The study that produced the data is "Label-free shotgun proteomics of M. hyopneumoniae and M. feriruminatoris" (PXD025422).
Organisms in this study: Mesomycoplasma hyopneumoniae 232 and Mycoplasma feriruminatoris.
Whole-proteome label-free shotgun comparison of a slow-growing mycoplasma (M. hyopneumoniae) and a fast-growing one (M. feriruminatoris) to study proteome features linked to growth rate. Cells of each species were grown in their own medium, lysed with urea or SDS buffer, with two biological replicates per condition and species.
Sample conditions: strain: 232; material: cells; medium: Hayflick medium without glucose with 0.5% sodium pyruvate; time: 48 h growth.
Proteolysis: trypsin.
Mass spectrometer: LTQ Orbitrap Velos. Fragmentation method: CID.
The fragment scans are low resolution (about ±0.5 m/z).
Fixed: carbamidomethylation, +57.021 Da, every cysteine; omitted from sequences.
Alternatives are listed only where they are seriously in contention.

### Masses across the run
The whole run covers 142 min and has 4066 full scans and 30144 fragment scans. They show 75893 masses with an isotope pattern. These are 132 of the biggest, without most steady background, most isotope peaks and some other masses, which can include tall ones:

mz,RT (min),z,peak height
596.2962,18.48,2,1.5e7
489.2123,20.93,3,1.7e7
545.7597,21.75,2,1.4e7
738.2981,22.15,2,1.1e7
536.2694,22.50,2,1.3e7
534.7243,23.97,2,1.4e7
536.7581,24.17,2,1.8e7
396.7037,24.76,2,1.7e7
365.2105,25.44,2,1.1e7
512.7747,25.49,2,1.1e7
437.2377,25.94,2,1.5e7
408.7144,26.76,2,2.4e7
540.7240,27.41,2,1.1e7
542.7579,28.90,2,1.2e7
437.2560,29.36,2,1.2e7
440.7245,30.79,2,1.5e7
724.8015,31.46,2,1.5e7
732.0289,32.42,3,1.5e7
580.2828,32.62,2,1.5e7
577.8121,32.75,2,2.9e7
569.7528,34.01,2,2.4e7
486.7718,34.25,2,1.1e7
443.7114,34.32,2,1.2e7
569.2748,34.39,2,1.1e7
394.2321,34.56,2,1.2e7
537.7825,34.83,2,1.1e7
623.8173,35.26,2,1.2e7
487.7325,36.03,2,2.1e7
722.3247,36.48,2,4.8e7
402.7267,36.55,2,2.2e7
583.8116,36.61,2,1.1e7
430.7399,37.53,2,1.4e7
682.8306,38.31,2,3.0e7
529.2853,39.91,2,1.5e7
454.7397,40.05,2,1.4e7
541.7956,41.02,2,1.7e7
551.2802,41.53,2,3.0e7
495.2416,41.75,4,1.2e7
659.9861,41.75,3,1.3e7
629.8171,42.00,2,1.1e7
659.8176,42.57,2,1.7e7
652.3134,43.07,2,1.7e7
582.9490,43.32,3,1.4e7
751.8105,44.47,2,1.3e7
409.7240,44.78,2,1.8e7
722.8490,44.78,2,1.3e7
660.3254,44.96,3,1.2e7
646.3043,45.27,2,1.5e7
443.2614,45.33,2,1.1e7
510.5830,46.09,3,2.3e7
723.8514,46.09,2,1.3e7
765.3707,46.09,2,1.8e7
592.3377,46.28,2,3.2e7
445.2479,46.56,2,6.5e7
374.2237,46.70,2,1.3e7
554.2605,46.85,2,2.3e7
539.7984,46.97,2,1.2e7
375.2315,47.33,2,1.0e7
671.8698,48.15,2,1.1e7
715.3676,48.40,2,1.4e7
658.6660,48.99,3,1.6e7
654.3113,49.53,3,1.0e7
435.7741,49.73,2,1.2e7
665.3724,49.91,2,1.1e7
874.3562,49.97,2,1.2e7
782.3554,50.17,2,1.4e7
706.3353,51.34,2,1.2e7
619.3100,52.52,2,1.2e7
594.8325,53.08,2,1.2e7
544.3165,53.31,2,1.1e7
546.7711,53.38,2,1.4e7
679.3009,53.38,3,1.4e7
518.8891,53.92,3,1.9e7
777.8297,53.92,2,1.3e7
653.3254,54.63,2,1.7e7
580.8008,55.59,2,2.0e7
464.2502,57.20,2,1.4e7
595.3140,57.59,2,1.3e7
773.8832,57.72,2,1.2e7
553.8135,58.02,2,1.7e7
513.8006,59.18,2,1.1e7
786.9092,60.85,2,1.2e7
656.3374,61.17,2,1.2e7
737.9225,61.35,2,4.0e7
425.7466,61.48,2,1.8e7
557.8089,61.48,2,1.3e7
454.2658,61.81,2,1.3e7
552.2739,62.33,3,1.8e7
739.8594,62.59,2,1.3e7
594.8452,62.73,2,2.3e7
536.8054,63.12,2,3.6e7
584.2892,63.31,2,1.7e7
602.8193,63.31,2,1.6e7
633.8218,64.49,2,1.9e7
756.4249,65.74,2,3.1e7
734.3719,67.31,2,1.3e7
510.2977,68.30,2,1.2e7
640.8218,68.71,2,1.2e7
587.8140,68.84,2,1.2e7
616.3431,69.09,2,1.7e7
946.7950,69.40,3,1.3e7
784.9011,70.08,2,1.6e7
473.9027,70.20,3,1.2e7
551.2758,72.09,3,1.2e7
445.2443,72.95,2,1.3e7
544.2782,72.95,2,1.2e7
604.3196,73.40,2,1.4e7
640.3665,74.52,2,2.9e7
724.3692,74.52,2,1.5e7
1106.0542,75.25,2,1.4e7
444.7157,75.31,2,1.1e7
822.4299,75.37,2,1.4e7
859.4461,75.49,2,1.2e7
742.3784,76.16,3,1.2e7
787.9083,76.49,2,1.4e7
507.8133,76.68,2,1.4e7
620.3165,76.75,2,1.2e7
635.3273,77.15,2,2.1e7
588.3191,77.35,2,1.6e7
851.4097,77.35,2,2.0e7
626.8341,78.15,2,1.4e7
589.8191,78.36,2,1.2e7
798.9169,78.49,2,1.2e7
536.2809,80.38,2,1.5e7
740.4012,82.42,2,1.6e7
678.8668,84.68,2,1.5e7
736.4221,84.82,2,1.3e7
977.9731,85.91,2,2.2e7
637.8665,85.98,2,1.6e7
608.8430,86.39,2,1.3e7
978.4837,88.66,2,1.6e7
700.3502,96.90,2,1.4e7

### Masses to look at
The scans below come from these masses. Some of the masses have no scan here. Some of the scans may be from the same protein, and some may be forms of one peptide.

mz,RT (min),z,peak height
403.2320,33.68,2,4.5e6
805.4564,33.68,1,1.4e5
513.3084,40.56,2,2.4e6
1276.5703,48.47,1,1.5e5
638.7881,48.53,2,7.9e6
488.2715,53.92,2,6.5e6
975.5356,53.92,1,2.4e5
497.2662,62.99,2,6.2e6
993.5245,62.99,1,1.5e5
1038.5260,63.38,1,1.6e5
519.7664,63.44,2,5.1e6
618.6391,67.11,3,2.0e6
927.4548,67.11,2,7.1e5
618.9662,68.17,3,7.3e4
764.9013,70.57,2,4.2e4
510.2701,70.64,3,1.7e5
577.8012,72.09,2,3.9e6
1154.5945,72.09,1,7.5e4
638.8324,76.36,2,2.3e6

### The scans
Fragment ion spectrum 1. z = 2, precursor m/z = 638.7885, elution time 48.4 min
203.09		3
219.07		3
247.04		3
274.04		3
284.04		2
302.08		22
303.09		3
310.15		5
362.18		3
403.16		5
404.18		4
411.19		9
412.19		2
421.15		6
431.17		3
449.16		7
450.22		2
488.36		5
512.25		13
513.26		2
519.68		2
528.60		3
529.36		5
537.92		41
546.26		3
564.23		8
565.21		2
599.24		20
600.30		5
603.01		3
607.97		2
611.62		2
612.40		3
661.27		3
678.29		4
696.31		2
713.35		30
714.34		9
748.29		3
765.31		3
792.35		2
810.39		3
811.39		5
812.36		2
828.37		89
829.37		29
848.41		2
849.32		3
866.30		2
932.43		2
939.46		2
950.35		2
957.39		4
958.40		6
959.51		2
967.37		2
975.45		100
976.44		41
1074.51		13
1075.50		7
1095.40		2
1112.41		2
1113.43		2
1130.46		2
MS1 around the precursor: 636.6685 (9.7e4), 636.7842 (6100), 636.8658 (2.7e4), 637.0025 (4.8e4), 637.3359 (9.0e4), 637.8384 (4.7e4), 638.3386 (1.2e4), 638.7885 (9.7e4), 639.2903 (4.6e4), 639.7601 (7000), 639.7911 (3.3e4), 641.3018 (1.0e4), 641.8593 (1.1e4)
Identified fragments: 310.15 y2 +YK, 411.19 y3 +T, 512.25 y4 +T, 599.24 y5 +S, 713.35 y6 +N, 828.37 y7 +D, 975.45 y8 +F, 488.36 y8²⁺, 1074.51 y9 +V, 537.92 y9²⁺, 203.09 b2 +SD, 302.08 b3 +V, 449.16 b4 +F, 564.23 b5 +D, 678.29 b6 +N, 765.31 b7 +S, 866.30 b8 +T, 967.37 b9 +T, 1130.46 b10 +Y, 810.39 y7-H2O, 811.39 y7-NH3, 957.39 y8-H2O, 958.40 y8-NH3, 431.17 b4-H2O, 546.26 b5-H2O, 661.27 b6-NH3, 748.29 b7-NH3, 849.32 b8-NH3, 1112.41 b10-H2O, 274.04 a3, 421.15 a4, 412.19 y3 iso1, 450.22 b4 iso1, 513.26 y4 iso1, 565.21 b5 iso1, 600.30 y5 iso1, 714.34 y6 iso1, 812.36 y7-NH3 iso1, 829.37 y7 iso1, 959.51 y8-NH3 iso1, 976.44 y8 iso1, 1075.50 y9 iso1
Best match: SDVFDNSTTYK (confidence 0.99)

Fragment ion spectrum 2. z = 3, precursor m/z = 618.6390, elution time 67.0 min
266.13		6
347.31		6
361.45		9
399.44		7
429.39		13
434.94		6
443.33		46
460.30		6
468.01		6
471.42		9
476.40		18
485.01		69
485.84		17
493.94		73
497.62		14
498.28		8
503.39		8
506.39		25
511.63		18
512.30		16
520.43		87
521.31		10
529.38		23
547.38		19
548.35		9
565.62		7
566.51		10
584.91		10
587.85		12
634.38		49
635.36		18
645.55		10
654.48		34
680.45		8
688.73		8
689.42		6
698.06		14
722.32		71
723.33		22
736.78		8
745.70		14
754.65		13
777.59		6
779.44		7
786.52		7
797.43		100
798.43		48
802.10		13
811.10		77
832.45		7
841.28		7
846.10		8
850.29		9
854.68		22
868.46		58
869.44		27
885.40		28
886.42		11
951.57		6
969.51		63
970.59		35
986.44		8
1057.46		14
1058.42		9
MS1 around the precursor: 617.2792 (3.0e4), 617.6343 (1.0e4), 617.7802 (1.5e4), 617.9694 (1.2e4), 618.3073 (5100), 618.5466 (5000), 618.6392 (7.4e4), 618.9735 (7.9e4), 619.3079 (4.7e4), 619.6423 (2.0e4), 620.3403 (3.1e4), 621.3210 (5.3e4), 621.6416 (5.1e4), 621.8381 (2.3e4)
Identified fragments: 347.31 y3 +LSK, 460.30 y4 +I, 547.38 y5 +S, 634.38 y6 +S, 797.43 y7 +Y, 399.44 y7²⁺, 868.46 y8 +A, 434.94 y8²⁺, 969.51 y9 +T, 266.13 b2 +HQ, 722.32 b6, 885.40 b7 +Y, 986.44 b8 +T, 493.94 b8²⁺, 1057.46 b9 +A, 654.48 b11²⁺ +YS, 698.06 b12²⁺ +S, 754.65 b13²⁺ +I, 811.10 b14²⁺ +L, 854.68 b15²⁺ +S, 779.44 y7-H2O, 951.57 y9-H2O, 520.43 b9-H2O²⁺, 688.73 b12-H2O²⁺, 802.10 b14-H2O²⁺, 443.33 b7²⁺ or y4-NH3, 485.01 y9²⁺ or b8-H2O²⁺, 529.38 b9²⁺ or y5-H2O, 548.35 y5 iso1, 635.36 y6 iso1, 723.33 b6 iso1, 798.43 y7 iso1, 869.44 y8 iso1, 886.42 b7 iso1, 970.59 y9 iso1, 1058.42 b9 iso1
Best match: HQLDNNYTAYSSILSK (confidence 0.99)

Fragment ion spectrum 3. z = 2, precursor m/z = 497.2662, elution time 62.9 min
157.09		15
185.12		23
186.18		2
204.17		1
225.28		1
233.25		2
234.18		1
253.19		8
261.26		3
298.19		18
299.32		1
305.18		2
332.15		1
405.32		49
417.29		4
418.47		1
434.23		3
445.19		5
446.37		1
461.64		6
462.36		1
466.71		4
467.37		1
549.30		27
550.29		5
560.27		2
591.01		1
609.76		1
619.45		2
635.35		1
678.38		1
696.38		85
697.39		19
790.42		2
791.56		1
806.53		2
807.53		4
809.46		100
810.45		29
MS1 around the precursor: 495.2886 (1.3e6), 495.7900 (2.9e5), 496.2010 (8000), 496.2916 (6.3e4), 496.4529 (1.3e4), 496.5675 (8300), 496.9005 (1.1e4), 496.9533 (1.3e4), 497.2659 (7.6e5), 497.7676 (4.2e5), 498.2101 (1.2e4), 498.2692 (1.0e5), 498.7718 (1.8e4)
Identified fragments: 204.17 y2 +GK, 305.18 y3 +T, 434.23 y4 +E, 549.30 y5 +D, 696.38 y6 +F, 809.46 y7 +L, 405.32 y7²⁺, 461.64 y8²⁺ +L, 185.12 b2 +AL, 298.19 b3 +L, 445.19 b4 +F, 560.27 b5 +D, 790.42 b7 +ET, 157.09 a2, 446.37 b4 iso1, 550.29 y5 iso1, 697.39 y6 iso1, 810.45 y7 iso1
Best match: ALLFDETGK (confidence 0.99)

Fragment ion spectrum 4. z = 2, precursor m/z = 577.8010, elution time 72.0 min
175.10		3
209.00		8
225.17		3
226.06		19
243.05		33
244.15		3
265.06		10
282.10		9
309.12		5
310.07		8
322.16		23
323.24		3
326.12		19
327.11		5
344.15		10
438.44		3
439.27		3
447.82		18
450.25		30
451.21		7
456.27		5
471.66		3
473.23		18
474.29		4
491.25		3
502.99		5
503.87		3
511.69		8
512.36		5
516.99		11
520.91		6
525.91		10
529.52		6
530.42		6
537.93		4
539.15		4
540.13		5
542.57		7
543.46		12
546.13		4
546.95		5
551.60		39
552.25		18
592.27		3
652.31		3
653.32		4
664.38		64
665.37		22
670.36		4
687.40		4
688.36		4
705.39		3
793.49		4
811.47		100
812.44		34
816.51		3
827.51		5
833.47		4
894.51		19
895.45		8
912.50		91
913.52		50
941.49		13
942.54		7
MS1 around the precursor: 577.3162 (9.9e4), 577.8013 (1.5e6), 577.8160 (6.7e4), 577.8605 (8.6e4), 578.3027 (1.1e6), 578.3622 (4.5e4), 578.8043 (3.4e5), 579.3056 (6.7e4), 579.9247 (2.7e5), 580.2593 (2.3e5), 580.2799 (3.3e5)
Identified fragments: 175.10 y1 +R, 322.16 y2 +F, 450.25 y3 +Q, 282.10 y4²⁺ +L, 664.38 y5 +T, 811.47 y6 +F, 912.50 y7 +T, 520.91 y8²⁺ +Q, 243.05 b2 +NQ, 344.15 b3 +T, 491.25 b4 +F, 592.27 b5 +T, 705.39 b6 +L, 833.47 b7 +Q, 793.49 y6-H2O, 894.51 y7-H2O, 447.82 y7-H2O²⁺, 225.17 b2-H2O, 226.06 b2-NH3, 326.12 b3-H2O, 473.23 b4-H2O, 687.40 b6-H2O, 451.21 y3 iso1, 665.37 y5 iso1, 812.44 y6 iso1, 913.52 y7 iso1
Best match: NQTFTLQFR (confidence 0.99)

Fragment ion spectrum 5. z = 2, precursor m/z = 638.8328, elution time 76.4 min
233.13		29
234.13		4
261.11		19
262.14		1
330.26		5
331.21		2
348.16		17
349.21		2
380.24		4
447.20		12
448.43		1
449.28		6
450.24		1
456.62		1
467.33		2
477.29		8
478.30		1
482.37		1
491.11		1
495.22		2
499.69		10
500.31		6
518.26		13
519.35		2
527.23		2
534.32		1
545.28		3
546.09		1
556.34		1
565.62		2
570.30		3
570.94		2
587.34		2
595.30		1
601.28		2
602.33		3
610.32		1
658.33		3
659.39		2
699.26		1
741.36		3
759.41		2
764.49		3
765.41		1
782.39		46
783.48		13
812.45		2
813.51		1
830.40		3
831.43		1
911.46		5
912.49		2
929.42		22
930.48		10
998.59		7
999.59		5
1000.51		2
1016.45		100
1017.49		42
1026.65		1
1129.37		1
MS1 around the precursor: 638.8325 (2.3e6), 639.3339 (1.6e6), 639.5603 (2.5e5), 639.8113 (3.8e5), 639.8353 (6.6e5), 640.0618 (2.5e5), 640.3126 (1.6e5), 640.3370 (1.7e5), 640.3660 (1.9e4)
Identified fragments: 234.13 y2 +SK, 447.20 y4 +VN, 518.26 y5 +A, 782.39 y7 +YT, 1016.45 y9 +SF, 261.11 b2 +FI, 658.33 b5 +SFY, 759.41 b6 +T, 830.40 b7 +A, 601.28 y6-H2O, 602.33 y6-NH3, 764.49 y7-H2O, 998.59 y9-H2O, 499.69 y9-H2O²⁺, 477.29 b4-H2O, 741.36 b6-H2O, 812.45 b7-H2O, 233.13 a2, 348.16 y3 or b3, 929.42 y8 or b8, 478.30 b4-H2O iso1, 519.35 y5 iso1, 783.48 y7 iso1, 813.51 b7-H2O iso1, 831.43 b7 iso1, 999.59 y9-H2O iso1, 1017.49 y9 iso1
Best match: FISFYTAVNSK (confidence 0.99)

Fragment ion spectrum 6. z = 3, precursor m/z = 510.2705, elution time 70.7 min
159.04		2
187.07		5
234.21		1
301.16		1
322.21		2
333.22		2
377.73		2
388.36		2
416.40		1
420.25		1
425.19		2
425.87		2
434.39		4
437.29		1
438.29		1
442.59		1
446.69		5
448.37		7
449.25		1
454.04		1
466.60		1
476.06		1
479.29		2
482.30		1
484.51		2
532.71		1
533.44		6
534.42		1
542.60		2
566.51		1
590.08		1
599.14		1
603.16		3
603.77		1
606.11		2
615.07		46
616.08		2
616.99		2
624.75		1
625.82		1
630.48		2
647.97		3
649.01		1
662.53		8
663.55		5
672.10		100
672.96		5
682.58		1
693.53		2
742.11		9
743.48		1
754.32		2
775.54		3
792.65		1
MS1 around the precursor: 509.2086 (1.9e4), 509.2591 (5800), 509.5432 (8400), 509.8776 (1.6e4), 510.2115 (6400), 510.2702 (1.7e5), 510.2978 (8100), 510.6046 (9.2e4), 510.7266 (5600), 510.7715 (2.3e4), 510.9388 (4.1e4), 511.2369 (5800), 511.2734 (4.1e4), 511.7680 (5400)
Identified fragments: 533.44 y5, 662.53 y6 +E, 775.54 y7 +L, 388.36 y7²⁺, 615.07 y11²⁺, 672.10 y12²⁺ +N, 448.37 y12³⁺, 187.07 b2 +GE, 434.39 b8²⁺, 534.42 y5 iso1
Best match: GENPRAELESLVSK (confidence 0.99)

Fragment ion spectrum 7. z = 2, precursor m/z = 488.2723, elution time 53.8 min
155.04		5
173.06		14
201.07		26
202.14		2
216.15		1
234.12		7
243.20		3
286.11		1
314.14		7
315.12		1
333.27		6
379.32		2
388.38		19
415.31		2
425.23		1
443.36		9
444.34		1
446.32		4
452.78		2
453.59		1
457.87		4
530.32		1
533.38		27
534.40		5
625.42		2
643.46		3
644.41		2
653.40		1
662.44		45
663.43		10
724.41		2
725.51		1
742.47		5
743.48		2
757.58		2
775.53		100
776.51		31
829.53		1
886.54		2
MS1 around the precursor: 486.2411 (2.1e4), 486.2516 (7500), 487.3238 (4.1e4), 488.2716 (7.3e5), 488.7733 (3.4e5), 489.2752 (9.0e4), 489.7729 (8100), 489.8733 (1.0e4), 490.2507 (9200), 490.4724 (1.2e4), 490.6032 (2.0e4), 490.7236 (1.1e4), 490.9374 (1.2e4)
Against scan 6, this peptide measures about 553.26 Da lighter. Recurring here: scan 6's y5, y6, y7 and y7²⁺.
Identified fragments: 234.12 y2 +SK, 333.27 y3 +V, 446.32 y4 +L, 533.38 y5 +S, 662.44 y6 +E, 775.53 y7 +L, 388.38 y7²⁺, 452.78 y8²⁺ +E, 201.07 b2 +AE, 314.14 b3 +L, 443.36 b4 +E, 530.32 b5 +S, 643.46 b6 +L, 742.47 b7 +V, 829.53 b8 +S, 757.58 y7-H2O, 886.54 y8-H2O, 425.23 b4-H2O, 625.42 b6-H2O, 724.41 b7-H2O, 173.06 a2, 444.34 b4 iso1, 534.40 y5 iso1, 663.43 y6 iso1, 743.48 b7 iso1, 776.51 y7 iso1
Best match: AELESLVSK (confidence 0.99)

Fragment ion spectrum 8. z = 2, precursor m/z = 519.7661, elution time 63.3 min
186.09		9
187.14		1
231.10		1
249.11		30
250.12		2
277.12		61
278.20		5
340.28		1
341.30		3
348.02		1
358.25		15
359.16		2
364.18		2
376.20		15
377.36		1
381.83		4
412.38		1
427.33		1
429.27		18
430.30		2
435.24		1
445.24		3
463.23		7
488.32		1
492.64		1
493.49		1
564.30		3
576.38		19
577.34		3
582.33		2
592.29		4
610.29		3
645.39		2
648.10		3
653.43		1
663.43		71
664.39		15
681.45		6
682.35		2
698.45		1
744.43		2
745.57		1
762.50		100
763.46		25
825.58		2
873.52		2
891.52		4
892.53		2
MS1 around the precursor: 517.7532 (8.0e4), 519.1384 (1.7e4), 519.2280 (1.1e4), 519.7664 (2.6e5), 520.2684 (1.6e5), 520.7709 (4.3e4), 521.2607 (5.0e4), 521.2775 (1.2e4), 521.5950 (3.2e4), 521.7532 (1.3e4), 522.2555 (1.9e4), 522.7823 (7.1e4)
Identified fragments: 429.27 y4, 576.38 y5 +F, 663.43 y6 +S, 762.50 y7 +V, 381.83 y7²⁺, 891.52 y8 +E, 277.12 b2 +FE, 376.20 b3 +V, 463.23 b4 +S, 610.29 b5 +F, 681.45 b6 +A, 341.30 y3-NH3, 645.39 y6-H2O, 445.24 b4-H2O, 592.29 b5-H2O, 249.11 a2, 358.25 y3 or b3-H2O, 377.36 b3 iso1, 430.30 y4 iso1, 577.34 y5 iso1, 664.39 y6 iso1, 682.35 b6 iso1, 763.46 y7 iso1
Best match: FEVSFAPNK (confidence 0.99)

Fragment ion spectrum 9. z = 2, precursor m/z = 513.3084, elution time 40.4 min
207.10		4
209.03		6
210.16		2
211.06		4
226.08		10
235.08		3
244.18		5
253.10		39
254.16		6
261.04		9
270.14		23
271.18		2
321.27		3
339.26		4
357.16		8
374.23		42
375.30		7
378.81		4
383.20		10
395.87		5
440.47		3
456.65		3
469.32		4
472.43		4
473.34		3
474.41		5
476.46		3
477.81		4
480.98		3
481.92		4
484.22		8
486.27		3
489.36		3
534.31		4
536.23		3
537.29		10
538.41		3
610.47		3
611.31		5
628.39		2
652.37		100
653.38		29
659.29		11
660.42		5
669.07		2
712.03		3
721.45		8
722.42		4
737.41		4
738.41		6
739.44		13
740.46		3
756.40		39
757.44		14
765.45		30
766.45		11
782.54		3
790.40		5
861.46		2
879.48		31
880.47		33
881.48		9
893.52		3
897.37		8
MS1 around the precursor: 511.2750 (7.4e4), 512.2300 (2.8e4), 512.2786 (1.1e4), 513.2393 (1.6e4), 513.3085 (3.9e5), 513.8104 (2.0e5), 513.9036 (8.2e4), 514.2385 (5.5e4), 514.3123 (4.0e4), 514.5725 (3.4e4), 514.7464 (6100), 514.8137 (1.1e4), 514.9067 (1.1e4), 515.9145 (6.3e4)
Identified fragments: 261.04 y2 +NK, 374.23 y3 +L, 659.29 y6 +GID, 756.40 y7 +P, 270.14 b2 +LR, 537.29 b5 +PGI, 652.37 b6 +D, 765.45 b7 +L, 383.20 b7²⁺, 879.48 b8 +N, 244.18 y2-NH3, 357.16 y3-NH3, 738.41 y7-H2O, 739.44 y7-NH3, 253.10 b2-NH3, 861.46 b8-H2O, 339.26 a3, 737.41 a7, 375.30 y3 iso1, 538.41 b5 iso1, 653.38 b6 iso1, 660.42 y6 iso1, 740.46 y7-NH3 iso1, 757.44 y7 iso1, 766.45 b7 iso1
Best match: LRPGIDLNK (confidence 0.99)

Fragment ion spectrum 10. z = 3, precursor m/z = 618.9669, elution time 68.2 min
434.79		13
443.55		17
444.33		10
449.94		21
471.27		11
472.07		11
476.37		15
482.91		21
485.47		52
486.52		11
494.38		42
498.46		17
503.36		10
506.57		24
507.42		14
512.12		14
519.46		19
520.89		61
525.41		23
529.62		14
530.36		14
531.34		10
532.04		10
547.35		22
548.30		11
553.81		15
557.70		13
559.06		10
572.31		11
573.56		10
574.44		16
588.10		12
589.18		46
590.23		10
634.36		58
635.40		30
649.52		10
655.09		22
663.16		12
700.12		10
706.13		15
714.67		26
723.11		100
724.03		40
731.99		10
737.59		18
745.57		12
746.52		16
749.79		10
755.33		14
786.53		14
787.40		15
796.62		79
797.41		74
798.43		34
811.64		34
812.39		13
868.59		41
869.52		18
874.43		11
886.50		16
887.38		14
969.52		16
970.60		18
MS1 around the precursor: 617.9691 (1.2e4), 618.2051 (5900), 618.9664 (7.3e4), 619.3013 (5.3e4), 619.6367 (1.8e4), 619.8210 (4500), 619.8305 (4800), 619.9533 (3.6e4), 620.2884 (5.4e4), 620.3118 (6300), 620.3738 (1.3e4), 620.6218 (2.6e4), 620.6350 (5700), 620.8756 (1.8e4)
Identified fragments: 547.35 y5, 634.36 y6 +S, 868.59 y8 +AY, 969.52 y9 +T, 485.47 y9²⁺, 723.11 b6, 886.50 b7 +Y, 655.09 b11²⁺, 811.64 b14²⁺ +SIL, 520.89 b9-H2O²⁺, 494.38 b8²⁺ or b4, 635.40 y6 iso1, 724.03 b6 iso1, 869.52 y8 iso1
Best match: HQLDNN(deam)YTAYSSILSK (confidence 0.45); HQ(deam)LDNNYTAYSSILSK (confidence 0.25); HQLDN(deam)NYTAYSSILSK (confidence 0.25)
The peaks do not settle the modification site.

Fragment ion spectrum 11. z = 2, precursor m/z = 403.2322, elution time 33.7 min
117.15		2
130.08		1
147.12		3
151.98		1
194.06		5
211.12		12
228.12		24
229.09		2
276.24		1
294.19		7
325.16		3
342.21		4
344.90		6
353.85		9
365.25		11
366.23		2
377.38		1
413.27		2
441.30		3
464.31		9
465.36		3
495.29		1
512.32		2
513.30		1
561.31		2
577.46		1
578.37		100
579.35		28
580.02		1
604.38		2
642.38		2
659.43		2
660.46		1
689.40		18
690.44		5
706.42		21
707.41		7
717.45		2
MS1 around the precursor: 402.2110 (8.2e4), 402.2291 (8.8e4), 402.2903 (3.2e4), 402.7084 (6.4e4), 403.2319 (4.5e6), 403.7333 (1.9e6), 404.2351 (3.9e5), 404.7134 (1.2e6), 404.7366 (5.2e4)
Identified fragments: 147.12 y1 +K, 294.19 y2 +F, 365.25 y3 +A, 464.31 y4 +V, 578.37 y5 +N, 706.42 y6 +Q, 353.85 y6²⁺, 228.12 b2 +VQ, 342.21 b3 +N, 441.30 b4 +V, 512.32 b5 +A, 659.43 b6 +F, 561.31 y5-NH3, 689.40 y6-NH3, 211.12 b2-NH3, 325.16 b3-NH3, 366.23 y3 iso1, 465.36 y4 iso1, 579.35 y5 iso1, 660.46 b6 iso1, 690.44 y6-NH3 iso1, 707.41 y6 iso1
Best match: VQNVAFK (confidence 0.99)

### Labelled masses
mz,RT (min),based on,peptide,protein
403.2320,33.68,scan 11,VQNVAFK,p146
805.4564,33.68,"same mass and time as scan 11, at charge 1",VQNVAFK,p146
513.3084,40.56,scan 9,LRPGIDLNK,p146
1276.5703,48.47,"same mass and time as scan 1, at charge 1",SDVFDNSTTYK,p146
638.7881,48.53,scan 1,SDVFDNSTTYK,p146
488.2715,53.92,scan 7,AELESLVSK,p146
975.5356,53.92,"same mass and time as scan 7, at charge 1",AELESLVSK,p146
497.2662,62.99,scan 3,ALLFDETGK,p146
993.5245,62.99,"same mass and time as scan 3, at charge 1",ALLFDETGK,p146
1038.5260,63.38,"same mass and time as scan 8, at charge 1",FEVSFAPNK,p146
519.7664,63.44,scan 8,FEVSFAPNK,p146
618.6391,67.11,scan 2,HQLDNNYTAYSSILSK,p146
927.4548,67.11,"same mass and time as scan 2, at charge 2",HQLDNNYTAYSSILSK,p146
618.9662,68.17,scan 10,HQLDNN(deam)YTAYSSILSK (site uncertain),p146
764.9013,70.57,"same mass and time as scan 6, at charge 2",GENPRAELESLVSK,p146
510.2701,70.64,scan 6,GENPRAELESLVSK,p146
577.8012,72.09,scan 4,NQTFTLQFR,p146
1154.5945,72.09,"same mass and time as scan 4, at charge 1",NQTFTLQFR,p146
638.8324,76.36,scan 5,FISFYTAVNSK,p146

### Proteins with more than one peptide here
- Scans 1, 2, 3, 4, 5, 6, 7, 8, 9, 10 and 11: 10 peptides of P146 adhesin like-protein, p97 paralog (p146, Q5ZZM3, Mesomycoplasma hyopneumoniae). These scans cover residues 36-67, 71-99, 103-111, 125-133 and 136-151 of its 1317 residues.